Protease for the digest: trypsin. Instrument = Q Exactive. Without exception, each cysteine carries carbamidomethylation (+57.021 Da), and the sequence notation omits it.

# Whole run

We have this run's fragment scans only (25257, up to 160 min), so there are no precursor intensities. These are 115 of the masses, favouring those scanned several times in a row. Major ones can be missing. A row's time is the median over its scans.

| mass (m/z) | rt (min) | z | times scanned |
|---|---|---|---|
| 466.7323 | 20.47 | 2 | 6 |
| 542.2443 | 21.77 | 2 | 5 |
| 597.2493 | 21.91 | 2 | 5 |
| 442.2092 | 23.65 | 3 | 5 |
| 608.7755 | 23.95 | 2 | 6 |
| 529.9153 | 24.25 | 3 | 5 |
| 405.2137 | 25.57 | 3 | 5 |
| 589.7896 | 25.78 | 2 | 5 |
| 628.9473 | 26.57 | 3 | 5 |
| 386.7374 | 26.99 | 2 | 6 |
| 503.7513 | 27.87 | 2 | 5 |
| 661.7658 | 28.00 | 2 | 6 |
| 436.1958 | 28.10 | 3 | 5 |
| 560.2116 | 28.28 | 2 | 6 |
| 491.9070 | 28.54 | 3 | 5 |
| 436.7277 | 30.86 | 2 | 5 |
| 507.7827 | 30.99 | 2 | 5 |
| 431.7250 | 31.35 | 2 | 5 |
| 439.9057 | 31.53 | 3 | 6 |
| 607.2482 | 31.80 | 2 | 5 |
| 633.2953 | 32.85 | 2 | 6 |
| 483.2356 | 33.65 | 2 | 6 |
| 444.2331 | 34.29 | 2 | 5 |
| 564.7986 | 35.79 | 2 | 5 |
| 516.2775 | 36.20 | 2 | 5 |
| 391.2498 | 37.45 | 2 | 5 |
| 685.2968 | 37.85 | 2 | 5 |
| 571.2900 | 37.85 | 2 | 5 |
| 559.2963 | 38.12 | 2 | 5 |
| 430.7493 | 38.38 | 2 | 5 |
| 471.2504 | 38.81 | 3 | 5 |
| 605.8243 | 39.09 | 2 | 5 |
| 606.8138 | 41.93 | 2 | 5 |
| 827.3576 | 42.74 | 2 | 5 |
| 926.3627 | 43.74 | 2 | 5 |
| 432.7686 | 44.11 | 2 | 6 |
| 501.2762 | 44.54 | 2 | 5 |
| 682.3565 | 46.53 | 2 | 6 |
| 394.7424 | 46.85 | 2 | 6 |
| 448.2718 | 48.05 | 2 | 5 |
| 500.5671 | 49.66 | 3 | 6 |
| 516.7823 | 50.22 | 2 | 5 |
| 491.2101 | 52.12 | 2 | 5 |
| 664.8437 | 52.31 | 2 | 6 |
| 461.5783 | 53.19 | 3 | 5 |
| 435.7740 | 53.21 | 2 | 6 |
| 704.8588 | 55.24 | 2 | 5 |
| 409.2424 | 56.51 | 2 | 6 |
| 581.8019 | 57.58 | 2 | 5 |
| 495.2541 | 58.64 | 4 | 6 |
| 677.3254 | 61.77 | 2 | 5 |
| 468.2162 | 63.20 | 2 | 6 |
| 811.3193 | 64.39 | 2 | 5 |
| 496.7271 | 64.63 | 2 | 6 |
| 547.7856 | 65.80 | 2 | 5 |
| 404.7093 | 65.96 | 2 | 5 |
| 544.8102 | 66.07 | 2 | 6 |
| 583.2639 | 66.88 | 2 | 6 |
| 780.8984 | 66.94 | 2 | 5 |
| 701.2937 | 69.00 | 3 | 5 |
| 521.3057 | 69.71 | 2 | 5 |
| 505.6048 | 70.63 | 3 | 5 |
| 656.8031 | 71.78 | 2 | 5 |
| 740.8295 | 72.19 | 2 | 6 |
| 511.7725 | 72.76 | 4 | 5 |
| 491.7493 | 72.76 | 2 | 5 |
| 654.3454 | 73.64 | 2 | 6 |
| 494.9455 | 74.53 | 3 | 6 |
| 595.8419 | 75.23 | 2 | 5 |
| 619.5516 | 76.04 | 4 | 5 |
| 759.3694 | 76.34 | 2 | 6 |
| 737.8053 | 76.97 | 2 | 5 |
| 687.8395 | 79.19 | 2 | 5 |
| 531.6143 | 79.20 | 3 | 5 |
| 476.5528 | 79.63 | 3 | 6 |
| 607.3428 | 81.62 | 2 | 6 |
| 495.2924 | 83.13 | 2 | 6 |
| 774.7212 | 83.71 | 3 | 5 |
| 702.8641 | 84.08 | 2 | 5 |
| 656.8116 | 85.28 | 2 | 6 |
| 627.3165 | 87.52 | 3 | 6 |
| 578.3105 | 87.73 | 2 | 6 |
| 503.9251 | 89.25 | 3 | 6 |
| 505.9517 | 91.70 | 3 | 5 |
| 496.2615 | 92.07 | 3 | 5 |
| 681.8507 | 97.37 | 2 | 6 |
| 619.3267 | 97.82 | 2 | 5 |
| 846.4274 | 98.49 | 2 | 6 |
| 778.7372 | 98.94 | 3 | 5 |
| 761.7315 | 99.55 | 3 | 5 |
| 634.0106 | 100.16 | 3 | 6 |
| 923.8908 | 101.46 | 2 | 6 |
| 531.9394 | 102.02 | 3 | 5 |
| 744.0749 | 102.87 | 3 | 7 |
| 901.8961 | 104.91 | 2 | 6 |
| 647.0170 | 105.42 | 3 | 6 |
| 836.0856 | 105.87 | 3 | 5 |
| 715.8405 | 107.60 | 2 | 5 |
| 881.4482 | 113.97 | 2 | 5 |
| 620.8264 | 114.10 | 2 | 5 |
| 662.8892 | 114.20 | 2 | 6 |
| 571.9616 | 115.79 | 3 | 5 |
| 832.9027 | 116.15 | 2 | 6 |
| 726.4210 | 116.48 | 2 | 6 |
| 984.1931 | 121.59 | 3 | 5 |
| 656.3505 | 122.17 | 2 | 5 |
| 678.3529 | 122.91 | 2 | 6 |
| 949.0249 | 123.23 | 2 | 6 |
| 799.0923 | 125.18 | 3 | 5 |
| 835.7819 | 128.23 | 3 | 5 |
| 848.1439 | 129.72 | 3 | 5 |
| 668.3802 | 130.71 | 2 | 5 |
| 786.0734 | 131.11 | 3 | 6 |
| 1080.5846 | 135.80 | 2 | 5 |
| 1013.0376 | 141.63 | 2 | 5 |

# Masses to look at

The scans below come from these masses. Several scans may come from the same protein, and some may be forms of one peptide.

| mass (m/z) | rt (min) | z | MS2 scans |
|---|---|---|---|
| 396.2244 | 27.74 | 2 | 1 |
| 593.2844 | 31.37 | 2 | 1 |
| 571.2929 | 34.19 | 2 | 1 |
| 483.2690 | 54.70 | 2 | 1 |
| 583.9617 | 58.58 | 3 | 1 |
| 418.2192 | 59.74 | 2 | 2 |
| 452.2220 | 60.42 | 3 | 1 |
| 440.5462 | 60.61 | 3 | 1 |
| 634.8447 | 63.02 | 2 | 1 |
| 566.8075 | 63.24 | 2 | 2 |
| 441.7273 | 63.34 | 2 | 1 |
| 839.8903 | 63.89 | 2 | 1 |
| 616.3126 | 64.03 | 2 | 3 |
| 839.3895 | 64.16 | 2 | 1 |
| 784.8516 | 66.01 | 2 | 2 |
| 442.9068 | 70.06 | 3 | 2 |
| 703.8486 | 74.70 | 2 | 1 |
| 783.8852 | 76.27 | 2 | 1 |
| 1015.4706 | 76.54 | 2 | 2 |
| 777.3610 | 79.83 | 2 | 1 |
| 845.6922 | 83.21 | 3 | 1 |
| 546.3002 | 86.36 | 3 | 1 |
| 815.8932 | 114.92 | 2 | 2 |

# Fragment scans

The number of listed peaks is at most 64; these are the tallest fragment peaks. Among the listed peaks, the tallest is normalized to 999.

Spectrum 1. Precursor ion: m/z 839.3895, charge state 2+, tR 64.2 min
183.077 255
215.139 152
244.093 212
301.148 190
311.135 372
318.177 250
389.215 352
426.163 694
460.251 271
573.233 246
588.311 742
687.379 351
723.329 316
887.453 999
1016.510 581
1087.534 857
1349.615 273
Peptide matches:
- EAQDFAEAEVGAAANGK (confidence 0.99)
From: a variant or close relative of Ftr1_plasma membrane iron permease (THAPSDRAFT_268009, B8BQL6, Thalassiosira pseudonana)
Peak annotations: 887.453: y10, 1087.534: y12, 588.311: y7, 426.163: b4-H2O, 1016.510: y11, 311.135: b3-H2O, 389.215: y4, 687.379: y8, 1349.615: y14, 460.251: y5, 183.077: b2-H2O, 318.177: y3, 573.233: b5-H2O, 244.093: internal QD, 301.148: a3

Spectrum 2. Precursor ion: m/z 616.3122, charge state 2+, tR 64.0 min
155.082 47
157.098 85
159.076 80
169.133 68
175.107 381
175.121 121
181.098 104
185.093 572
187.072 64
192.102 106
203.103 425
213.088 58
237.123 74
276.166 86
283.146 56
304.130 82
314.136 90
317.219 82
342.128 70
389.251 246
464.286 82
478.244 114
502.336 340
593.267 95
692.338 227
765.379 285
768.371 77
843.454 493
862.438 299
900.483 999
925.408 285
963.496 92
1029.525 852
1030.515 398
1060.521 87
Peptide matches:
- TTEGPEDILTR (confidence 0.99)
From: SCP domain-containing protein (THAPSDRAFT_20786, B8BQN4, Thalassiosira pseudonana)
Peak annotations: 900.483: y8, 1029.525: y9, 185.093: b2-H2O, 843.454: y7, 203.103: b2, 175.107: a2, 502.336: y4, 389.251: y3, 175.121: y1, 314.136: b3-H2O, 276.166: y2, 159.076: internal EG-CO, 342.128: internal PED, 187.072: internal EG, 155.082: internal GP

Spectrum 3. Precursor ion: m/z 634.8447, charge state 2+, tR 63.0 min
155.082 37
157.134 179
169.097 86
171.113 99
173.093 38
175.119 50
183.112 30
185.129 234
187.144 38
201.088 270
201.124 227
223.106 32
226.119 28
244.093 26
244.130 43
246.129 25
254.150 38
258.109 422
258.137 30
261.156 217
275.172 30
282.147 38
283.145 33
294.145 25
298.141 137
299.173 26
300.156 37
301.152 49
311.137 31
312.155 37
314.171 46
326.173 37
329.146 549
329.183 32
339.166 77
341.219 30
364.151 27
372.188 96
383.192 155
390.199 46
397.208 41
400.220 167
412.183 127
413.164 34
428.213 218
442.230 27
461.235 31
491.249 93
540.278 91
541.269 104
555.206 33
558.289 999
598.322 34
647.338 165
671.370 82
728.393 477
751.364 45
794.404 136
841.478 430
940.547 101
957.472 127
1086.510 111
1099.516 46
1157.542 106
Peptide matches:
- GAEAVIGLPAENK (confidence 0.99)
From: DOMON domain-containing protein (THAPSDRAFT_2641, B8BUY3, Thalassiosira pseudonana)
Peak annotations: 558.289: y5, 329.146: b4, 728.393: y7, 841.478: y8, 258.109: b3, 201.088: internal AE, 428.213: b5, 261.156: y2, 400.220: a5, 298.141: internal PAE, 412.183: internal PAEN, 940.547: y9, 171.113: internal AV, 372.188: y3-H2O, 540.278: y5-H2O, 169.097: internal PA, 671.370: y6, 301.152: a4, 390.199: y3, 244.130: y2-NH3, 282.147: internal EAV-H2O, 173.093: internal AE-CO, 300.156: internal EAV, 598.322: b7, 311.137: b4-H2O, 461.235: y4, 341.219: internal AVIG, 244.093: internal EN

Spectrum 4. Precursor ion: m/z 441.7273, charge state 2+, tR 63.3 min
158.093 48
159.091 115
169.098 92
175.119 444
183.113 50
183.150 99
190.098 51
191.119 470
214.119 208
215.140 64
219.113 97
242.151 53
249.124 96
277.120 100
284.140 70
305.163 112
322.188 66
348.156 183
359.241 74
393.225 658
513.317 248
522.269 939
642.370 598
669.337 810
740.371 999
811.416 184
Peptide matches:
- AAAFEAFR (confidence 0.99)
From: Uncharacterized protein (THAPSDRAFT_24247, B8C8T4, Thalassiosira pseudonana)
Peak annotations: 740.371: y6, 522.269: y4, 669.337: y5, 393.225: y3, 191.119: internal AF-CO, 175.119: y1, 214.119: b3, 811.416: y7, 348.156: internal AFE, 305.163: y2-NH3, 277.120: internal FE, 219.113: internal AF, 249.124: internal FE-CO, 322.188: y2, 158.093: y1-NH3

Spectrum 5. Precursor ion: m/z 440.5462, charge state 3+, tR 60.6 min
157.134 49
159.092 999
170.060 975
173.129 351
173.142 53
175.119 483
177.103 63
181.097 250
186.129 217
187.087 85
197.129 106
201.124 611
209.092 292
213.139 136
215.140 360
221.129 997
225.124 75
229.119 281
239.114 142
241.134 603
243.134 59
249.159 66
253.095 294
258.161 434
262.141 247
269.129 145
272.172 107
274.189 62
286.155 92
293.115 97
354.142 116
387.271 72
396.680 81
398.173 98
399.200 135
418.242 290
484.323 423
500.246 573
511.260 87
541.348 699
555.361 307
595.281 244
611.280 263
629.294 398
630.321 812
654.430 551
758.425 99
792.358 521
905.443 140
Peptide matches:
- WVELYETHDK (confidence 0.99)
From: Cytochrome b5 heme-binding domain-containing protein (THAPSDRAFT_4774, B8C093, Thalassiosira pseudonana)
Peak annotations: 159.092: Imm-W, 500.246: y4, 792.358: y6, 258.161: a2, 629.294: y5, 611.280: y5-H2O, 262.141: y2, 905.443: y7, 399.200: y3, 354.142: internal THD, 286.155: b2, 396.680: y6++

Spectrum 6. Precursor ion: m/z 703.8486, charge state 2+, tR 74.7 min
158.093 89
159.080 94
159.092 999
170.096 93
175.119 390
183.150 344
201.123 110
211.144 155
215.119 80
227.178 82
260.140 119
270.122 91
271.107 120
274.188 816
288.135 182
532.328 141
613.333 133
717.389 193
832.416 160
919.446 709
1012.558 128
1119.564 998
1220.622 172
Peptide matches:
- WTSLSDQISDVR (confidence 0.99)
From: Uncharacterized protein (THAPSDRAFT_24247, B8C8T4, Thalassiosira pseudonana)
Peak annotations: 159.092: Imm-W, 1119.564: y10, 274.188: y2, 919.446: y8, 175.119: y1, 717.389: y6, 288.135: b2, 1220.622: y11, 832.416: y7, 260.140: a2, 201.123: internal SL, 270.122: b2-H2O, 158.093: y1-NH3

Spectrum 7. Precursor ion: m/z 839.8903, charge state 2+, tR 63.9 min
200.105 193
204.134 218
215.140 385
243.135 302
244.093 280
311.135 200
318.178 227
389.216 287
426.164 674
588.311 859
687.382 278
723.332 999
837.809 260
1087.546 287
Peptide matches:
- EAQDFAEAEVGAAANGK at M+1 (confidence 0.90)
From: a variant or close relative of Ftr1_plasma membrane iron permease (THAPSDRAFT_268009, B8BQL6, Thalassiosira pseudonana)
Peak annotations: 588.311: y7, 426.164: b4-H2O, 389.216: y4, 1087.546: y12, 244.093: internal QD, 687.382: y8, 318.178: y3, 204.134: y2, 311.135: b3-H2O, 200.105: internal AQ

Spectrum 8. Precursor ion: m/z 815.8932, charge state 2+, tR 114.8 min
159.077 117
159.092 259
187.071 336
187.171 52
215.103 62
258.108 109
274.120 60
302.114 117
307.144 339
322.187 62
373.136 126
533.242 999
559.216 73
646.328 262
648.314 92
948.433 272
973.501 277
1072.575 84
Peptide matches:
- DAADWVDVILPECK (confidence 0.99)
From: SCP domain-containing protein (THAPSDRAFT_20786, B8BQN4, Thalassiosira pseudonana)
Peak annotations: 533.242: y4, 307.144: y2, 187.071: b2, 973.501: y8, 646.328: y5, 159.092: Imm-W, 373.136: b4, 302.114: internal DW, 159.077: a2, 258.108: b3, 1072.575: y9, 559.216: b5, 215.103: internal VD, 274.120: internal DW-CO

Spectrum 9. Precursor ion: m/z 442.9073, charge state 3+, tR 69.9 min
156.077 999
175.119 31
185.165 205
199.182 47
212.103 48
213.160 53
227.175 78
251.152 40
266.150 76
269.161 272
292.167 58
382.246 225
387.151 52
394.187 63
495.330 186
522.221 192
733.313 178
Peptide matches:
- YKDDPNVLLLH (confidence 0.99)
From: Sulfotransferase domain-containing protein (THAPSDRAFT_261711, B8BX85, Thalassiosira pseudonana)
Peak annotations: 156.077: y1, 269.161: y2, 382.246: y3, 185.165: internal VL-CO, 522.221: b4, 495.330: y4, 733.313: b6, 227.175: internal LL, 292.167: b2, 213.160: internal VL, 212.103: internal PN, 199.182: internal LL-CO, 251.152: y2-H2O

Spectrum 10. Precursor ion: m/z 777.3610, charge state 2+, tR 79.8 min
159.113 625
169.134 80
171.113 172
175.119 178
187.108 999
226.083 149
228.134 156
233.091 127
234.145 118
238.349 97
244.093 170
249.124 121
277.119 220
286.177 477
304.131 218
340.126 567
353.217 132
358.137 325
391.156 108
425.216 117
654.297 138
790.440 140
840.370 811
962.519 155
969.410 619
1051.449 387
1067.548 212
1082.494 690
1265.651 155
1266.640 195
Peptide matches:
- ENNLLEGENMSFR at M+1 (confidence 0.99)
From: SCP domain-containing protein (THAPSDRAFT_20786, B8BQN4, Thalassiosira pseudonana)
Peak annotations: 840.370: y7, 1082.494: y9, 969.410: y8, 340.126: b3-H2O, 358.137: b3, 175.119: y1, 244.093: b2, 228.134: internal NL, 226.083: b2-H2O, 654.297: y5

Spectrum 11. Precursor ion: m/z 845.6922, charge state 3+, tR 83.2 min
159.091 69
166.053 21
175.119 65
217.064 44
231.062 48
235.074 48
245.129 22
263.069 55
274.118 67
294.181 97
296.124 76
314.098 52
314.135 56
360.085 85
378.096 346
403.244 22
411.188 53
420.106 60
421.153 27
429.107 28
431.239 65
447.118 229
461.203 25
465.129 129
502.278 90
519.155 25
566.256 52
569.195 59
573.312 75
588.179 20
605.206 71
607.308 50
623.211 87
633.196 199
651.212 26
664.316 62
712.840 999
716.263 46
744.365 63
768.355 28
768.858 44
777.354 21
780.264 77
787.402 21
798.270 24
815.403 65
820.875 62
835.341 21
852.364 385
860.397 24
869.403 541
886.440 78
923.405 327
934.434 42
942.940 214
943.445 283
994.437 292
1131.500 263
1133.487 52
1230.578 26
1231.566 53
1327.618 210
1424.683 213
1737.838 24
Peptide matches: unassigned

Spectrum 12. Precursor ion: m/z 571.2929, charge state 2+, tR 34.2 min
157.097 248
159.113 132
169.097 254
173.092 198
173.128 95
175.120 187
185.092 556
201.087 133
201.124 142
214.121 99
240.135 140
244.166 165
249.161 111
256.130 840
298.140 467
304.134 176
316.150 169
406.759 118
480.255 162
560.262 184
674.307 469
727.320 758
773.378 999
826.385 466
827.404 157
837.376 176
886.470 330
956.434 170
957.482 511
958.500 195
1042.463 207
Peptide matches:
- SPALVNCPQR (confidence 0.99)
From: Small ribosomal subunit protein uS12c (rps12, A0T0Z8, Thalassiosira pseudonana)
Peak annotations: 773.378: y6, 256.130: b3, 185.092: b2, 674.307: y5, 886.470: y7, 169.097: internal PA, 157.097: a2, 175.120: y1, 560.262: y4, 214.121: internal VN

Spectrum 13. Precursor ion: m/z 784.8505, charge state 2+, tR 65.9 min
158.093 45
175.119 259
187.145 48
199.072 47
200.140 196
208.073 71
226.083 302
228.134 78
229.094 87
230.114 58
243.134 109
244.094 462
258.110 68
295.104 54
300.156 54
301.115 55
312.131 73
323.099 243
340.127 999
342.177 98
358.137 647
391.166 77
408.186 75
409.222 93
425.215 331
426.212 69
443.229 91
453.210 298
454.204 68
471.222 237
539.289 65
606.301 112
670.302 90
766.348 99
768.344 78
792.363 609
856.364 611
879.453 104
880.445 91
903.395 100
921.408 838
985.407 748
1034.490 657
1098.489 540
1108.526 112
Peptide matches:
- ENNLLEGENM[Oxidation]SFR (confidence 0.99)
From: SCP domain-containing protein (THAPSDRAFT_20786, B8BQN4, Thalassiosira pseudonana)
Peak annotations: 340.127: b3-H2O, 921.408: y8-CH4SO, 985.407: y8, 1034.490: y9-CH4SO, 358.137: b3, 856.364: y7, 792.363: y7-CH4SO, 1098.489: y9, 244.094: b2, 226.083: b2-H2O, 453.210: b4-H2O, 175.119: y1, 471.222: b4, 200.140: internal NL-CO, 606.301: y5-CH4SO, 243.134: internal LE, 342.177: internal NNL, 409.222: y3, 443.229: a4, 670.302: y5, 229.094: internal NN, 228.134: internal NL, 391.166: y6-H2O++, 301.115: internal GEN, 300.156: internal LEG, 158.093: y1-NH3

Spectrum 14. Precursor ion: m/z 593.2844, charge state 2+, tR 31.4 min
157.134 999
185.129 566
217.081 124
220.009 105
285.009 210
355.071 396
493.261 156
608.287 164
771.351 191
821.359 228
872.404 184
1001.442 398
Peptide matches:
- ALETYDSTASK (confidence 0.99)
From: Uncharacterized protein (THAPSDRAFT_24247, B8C8T4, Thalassiosira pseudonana)
Peak annotations: 157.134: a2, 185.129: b2, 1001.442: y9, 771.351: y7, 872.404: y8, 608.287: y6, 493.261: y5

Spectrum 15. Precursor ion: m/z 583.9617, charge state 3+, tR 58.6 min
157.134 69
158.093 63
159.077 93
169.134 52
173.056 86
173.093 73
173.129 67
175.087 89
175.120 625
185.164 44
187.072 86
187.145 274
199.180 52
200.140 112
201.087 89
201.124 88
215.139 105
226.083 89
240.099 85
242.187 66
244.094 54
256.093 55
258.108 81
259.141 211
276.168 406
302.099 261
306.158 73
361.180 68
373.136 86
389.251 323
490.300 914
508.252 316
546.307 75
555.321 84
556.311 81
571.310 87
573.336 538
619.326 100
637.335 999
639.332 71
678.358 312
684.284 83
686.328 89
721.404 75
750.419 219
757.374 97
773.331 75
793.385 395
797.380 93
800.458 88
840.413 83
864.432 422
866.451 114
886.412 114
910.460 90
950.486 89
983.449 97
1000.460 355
Peptide matches:
- IKDDVDAENIM[Oxidation]TITR (confidence 0.99)
From: Cytochrome b5 heme-binding domain-containing protein (THAPSDRAFT_4774, B8C093, Thalassiosira pseudonana)
Peak annotations: 637.335: y5, 490.300: y4, 175.120: y1, 573.336: y5-CH4SO, 276.168: y2, 1000.460: b9, 389.251: y3, 187.145: internal TI-CO, 750.419: y6, 259.141: y2-NH3, 886.412: b8, 215.139: internal TI, 619.326: y5-H2O, 757.374: b7, 159.077: internal DA-CO, 201.087: internal AE, 226.083: internal EN-H2O, 571.310: b5, 187.072: internal DA, 173.093: internal AE-CO, 242.187: b2, 158.093: y1-NH3, 244.094: internal EN

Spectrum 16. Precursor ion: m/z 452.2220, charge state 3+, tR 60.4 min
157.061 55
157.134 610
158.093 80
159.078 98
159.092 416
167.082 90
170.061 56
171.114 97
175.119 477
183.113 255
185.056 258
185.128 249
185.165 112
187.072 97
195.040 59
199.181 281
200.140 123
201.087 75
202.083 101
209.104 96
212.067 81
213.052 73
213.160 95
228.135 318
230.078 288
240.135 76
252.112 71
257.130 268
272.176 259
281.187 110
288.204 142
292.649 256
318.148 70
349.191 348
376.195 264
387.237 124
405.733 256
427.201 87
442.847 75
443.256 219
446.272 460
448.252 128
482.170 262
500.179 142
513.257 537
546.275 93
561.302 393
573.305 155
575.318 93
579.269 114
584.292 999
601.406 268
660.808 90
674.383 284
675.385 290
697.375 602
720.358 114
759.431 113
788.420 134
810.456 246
Peptide matches:
- DNEWLLAHNSR (confidence 0.99)
From: SCP domain-containing protein (THAPSDRAFT_20786, B8BQN4, Thalassiosira pseudonana)
Peak annotations: 584.292: y5, 157.134: internal LA-CO, 697.375: y6, 513.257: y4, 175.119: y1, 159.092: Imm-W, 349.191: y6++, 230.078: b2, 257.130: y4++, 376.195: y3, 405.733: y7++, 292.649: y5++, 185.128: internal LA, 810.456: y7, 202.083: a2, 209.104: internal AH, 212.067: b2-H2O, 158.093: y1-NH3, 213.052: b2-NH3, 252.112: internal HN

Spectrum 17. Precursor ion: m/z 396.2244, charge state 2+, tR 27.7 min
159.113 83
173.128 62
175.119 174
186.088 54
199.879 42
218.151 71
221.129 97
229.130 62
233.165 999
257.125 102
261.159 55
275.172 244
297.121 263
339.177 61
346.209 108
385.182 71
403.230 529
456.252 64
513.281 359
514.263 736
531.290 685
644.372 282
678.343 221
Peptide matches:
- FLQGAGAK (confidence 0.99)
From: Ftr1_plasma membrane iron permease (THAPSDRAFT_268009, B8BQL6, Thalassiosira pseudonana)
Peak annotations: 233.165: a2, 514.263: y6-NH3, 531.290: y6, 403.230: y5, 644.372: y7, 275.172: y3, 346.209: y4, 257.125: internal QGA, 218.151: y2, 261.159: b2, 186.088: internal QG

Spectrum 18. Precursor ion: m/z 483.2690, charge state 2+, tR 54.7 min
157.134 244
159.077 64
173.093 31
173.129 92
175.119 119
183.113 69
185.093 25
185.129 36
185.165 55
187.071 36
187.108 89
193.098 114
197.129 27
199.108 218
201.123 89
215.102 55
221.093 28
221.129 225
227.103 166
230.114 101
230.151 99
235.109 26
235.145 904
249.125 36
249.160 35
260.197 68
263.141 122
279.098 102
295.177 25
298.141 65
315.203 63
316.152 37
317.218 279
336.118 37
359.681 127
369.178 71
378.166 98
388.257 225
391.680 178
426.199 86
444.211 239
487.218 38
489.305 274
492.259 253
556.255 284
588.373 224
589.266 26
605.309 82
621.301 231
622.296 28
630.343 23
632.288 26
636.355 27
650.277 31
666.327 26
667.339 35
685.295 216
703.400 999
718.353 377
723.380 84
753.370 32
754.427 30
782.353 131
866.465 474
Peptide matches:
- VYDVTAGIK (confidence 0.99)
From: Cytochrome b5 heme-binding domain-containing protein (THAPSDRAFT_4774, B8C093, Thalassiosira pseudonana)
Peak annotations: 703.400: y7, 235.145: a2, 866.465: y8, 317.218: y3, 489.305: y5, 388.257: y4, 588.373: y6, 263.141: b2, 279.098: internal YD, 230.114: internal TAG, 378.166: b3, 173.129: internal VT-CO, 187.108: internal DV-CO, 201.123: internal VT, 183.113: internal VT-H2O, 260.197: y2, 298.141: internal DVT-H2O, 215.102: internal DV, 316.152: internal DVT, 173.093: internal TA

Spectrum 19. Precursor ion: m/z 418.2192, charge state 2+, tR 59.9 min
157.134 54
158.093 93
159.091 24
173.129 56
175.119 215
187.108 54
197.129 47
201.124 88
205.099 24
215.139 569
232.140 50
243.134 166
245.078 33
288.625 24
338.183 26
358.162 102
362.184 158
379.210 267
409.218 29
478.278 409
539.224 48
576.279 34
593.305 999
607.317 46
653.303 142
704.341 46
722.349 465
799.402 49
Peptide matches:
- LEDVFGR (confidence 0.99)
From: Uncharacterized protein (THAPSDRAFT_24247, B8C8T4, Thalassiosira pseudonana)
Peak annotations: 593.305: y5, 215.139: a2, 722.349: y6, 478.278: y4, 379.210: y3, 175.119: y1, 243.134: b2, 362.184: y3-NH3, 358.162: b3, 158.093: y1-NH3, 232.140: y2, 704.341: y6-H2O, 576.279: y5-NH3, 245.078: internal ED, 409.218: prec-H2O++, 205.099: internal FG

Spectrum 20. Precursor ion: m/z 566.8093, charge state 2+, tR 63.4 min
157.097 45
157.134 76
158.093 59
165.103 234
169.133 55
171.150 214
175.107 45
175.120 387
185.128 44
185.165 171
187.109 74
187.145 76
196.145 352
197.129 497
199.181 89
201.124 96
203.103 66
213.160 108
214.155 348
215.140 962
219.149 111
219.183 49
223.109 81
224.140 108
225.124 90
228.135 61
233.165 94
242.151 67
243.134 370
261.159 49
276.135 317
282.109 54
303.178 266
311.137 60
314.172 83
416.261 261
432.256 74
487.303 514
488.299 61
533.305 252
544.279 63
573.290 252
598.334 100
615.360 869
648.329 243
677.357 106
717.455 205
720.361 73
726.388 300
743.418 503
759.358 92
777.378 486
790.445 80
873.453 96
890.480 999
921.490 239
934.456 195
Peptide matches:
- EIFQQALQR (confidence 0.99)
From: Uncharacterized protein (THAPSDRAFT_25219, B8CDY2, Thalassiosira pseudonana)
Peak annotations: 890.480: y7, 215.140: a2, 615.360: y5, 487.303: y4, 743.418: y6, 175.120: y1, 243.134: b2, 214.155: internal LQ-CO, 276.135: internal FQ, 726.388: y6-NH3, 303.178: y2, 416.261: y3, 598.334: y5-NH3, 873.453: y7-NH3, 233.165: internal IF-CO, 225.124: b2-H2O, 157.134: internal AL-CO, 242.151: internal LQ, 158.093: y1-NH3, 261.159: internal IF, 185.128: internal AL

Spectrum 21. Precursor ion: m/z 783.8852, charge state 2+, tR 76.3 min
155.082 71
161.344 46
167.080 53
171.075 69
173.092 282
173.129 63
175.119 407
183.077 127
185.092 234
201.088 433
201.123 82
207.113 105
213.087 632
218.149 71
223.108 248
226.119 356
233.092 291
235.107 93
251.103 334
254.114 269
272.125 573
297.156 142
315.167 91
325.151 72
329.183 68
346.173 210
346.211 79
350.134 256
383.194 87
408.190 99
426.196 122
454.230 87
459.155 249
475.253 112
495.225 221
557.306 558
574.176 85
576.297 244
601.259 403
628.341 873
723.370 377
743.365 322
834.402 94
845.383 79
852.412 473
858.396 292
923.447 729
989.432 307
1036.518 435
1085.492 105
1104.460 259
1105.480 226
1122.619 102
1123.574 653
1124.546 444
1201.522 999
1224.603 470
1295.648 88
Peptide matches:
- EAAATSLAEFTEQAK (confidence 0.99)
From: Uncharacterized protein (THAPSDRAFT_24247, B8C8T4, Thalassiosira pseudonana)
Peak annotations: 923.447: y8, 1123.574: y10, 272.125: b3, 852.412: y7, 1224.603: y11, 1036.518: y9, 201.088: b2, 723.370: y6, 173.092: a2, 254.114: b3-H2O, 576.297: y5, 183.077: b2-H2O, 426.196: b5-H2O, 475.253: y4, 834.402: y7-H2O, 315.167: internal AAAT, 1295.648: y12, 201.123: y2-NH3, 346.211: y3, 325.151: b4-H2O, 218.149: y2, 329.183: y3-NH3
Likely interfering peptide: YSLPDMDDAPAVDR (2+, m/z 782.85): 175.119: y1, 251.103: b2, 557.306: y5, 628.341: y6, 743.365: y7, 858.396: y8, 989.432: y9, 1104.460: y10, 1201.522: y11

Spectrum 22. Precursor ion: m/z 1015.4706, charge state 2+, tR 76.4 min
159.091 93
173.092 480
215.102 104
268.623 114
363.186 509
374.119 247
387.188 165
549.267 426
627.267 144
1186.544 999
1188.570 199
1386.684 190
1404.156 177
Peptide matches:
- TAVDEEAKPEYTFWSEK (confidence 0.90)
From: Ftr1_plasma membrane iron permease (THAPSDRAFT_268009, B8BQL6, Thalassiosira pseudonana)
Peak annotations: 1186.544: y9, 363.186: y3, 173.092: b2, 549.267: y4, 374.119: internal DEE, 387.188: b4, 627.267: b6-H2O, 215.102: internal VD, 159.091: Imm-W

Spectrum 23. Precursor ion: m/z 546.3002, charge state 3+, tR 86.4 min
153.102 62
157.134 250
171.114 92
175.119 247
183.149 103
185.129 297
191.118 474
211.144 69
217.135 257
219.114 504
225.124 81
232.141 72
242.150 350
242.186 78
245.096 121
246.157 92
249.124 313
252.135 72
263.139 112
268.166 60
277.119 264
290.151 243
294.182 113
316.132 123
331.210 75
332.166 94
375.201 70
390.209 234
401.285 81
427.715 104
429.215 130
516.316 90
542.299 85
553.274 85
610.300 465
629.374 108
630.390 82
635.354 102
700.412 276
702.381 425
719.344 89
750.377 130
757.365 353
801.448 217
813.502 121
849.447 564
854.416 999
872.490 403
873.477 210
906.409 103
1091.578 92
Peptide matches:
- LPM[Oxidation]ALLKPFGYSAGR (confidence 0.99)
From: Ftr1_plasma membrane iron permease (THAPSDRAFT_268009, B8BQL6, Thalassiosira pseudonana)
Peak annotations: 854.416: y8, 610.300: y6, 757.365: y7, 175.119: y1, 390.209: y4, 429.215: b4, 316.132: internal PM[Oxidation]A, 294.182: b3-CH4SO, 427.715: y8++, 183.149: a2, 332.166: internal M[Oxidation]AL, 542.299: b5, 553.274: y5, 232.141: y2, 211.144: b2

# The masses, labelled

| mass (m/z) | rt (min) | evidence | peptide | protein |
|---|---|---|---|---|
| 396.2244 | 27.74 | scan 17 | FLQGAGAK | Ftr1_plasma membrane iron permease (B8BQL6) |
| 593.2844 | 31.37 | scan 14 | ALETYDSTASK | Uncharacterized protein (B8C8T4) |
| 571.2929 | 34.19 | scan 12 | SPALVNCPQR | rps12 |
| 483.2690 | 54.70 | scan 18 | VYDVTAGIK | Cytochrome b5 heme-binding domain-containing protein (B8C093) |
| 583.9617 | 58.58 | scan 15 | IKDDVDAENIM[Oxidation]TITR | Cytochrome b5 heme-binding domain-containing protein (B8C093) |
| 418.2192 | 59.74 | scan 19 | LEDVFGR | Uncharacterized protein (B8C8T4) |
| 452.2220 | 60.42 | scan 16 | DNEWLLAHNSR | SCP domain-containing protein (B8BQN4) |
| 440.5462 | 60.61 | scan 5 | WVELYETHDK | Cytochrome b5 heme-binding domain-containing protein (B8C093) |
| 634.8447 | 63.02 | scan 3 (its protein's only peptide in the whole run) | GAEAVIGLPAENK | DOMON domain-containing protein (B8BUY3) (rests on one peptide) |
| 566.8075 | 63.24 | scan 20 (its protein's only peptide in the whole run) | EIFQQALQR | Uncharacterized protein (B8CDY2) (rests on one peptide) |
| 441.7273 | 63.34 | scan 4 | AAAFEAFR | Uncharacterized protein (B8C8T4) |
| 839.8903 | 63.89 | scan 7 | EAQDFAEAEVGAAANGK at M+1 | a variant or close relative of Ftr1_plasma membrane iron permease (B8BQL6) |
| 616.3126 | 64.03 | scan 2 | TTEGPEDILTR | SCP domain-containing protein (B8BQN4) |
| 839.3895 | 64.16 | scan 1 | EAQDFAEAEVGAAANGK | a variant or close relative of Ftr1_plasma membrane iron permease (B8BQL6) |
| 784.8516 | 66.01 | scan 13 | ENNLLEGENM[Oxidation]SFR | SCP domain-containing protein (B8BQN4) |
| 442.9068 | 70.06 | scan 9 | YKDDPNVLLLH | Sulfotransferase domain-containing protein (B8BX85) |
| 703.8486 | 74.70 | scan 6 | WTSLSDQISDVR | Uncharacterized protein (B8C8T4) |
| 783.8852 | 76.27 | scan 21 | EAAATSLAEFTEQAK | Uncharacterized protein (B8C8T4) |
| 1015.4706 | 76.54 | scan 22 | TAVDEEAKPEYTFWSEK | Ftr1_plasma membrane iron permease (B8BQL6) |
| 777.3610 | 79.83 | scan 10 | ENNLLEGENMSFR at M+1 | SCP domain-containing protein (B8BQN4) |
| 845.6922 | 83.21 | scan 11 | no label | - |
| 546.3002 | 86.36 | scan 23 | LPM[Oxidation]ALLKPFGYSAGR | Ftr1_plasma membrane iron permease (B8BQL6) |
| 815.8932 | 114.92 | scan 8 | DAADWVDVILPECK | SCP domain-containing protein (B8BQN4) |

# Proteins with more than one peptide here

- Scans 1, 7, 17, 22 and 23: 4 peptides of Ftr1_plasma membrane iron permease (THAPSDRAFT_268009, B8BQL6, Thalassiosira pseudonana) or of its close relatives.
- Scans 2, 8, 10, 13 and 16: 4 peptides of SCP domain-containing protein (THAPSDRAFT_20786, B8BQN4, Thalassiosira pseudonana). These scans cover residues 414-424, 448-461, 465-477 and 484-494 of its 578 residues.
- Scans 4, 6, 14, 19 and 21: 5 peptides of Uncharacterized protein (THAPSDRAFT_24247, B8C8T4, Thalassiosira pseudonana). These scans cover residues 236-242, 366-376, 414-421, 439-453 and 467-478 of its 573 residues.
- Scans 5, 15 and 18: 3 peptides of Cytochrome b5 heme-binding domain-containing protein (THAPSDRAFT_4774, B8C093, Thalassiosira pseudonana). These scans cover residues 62-76, 98-106 and 160-169 of its 208 residues.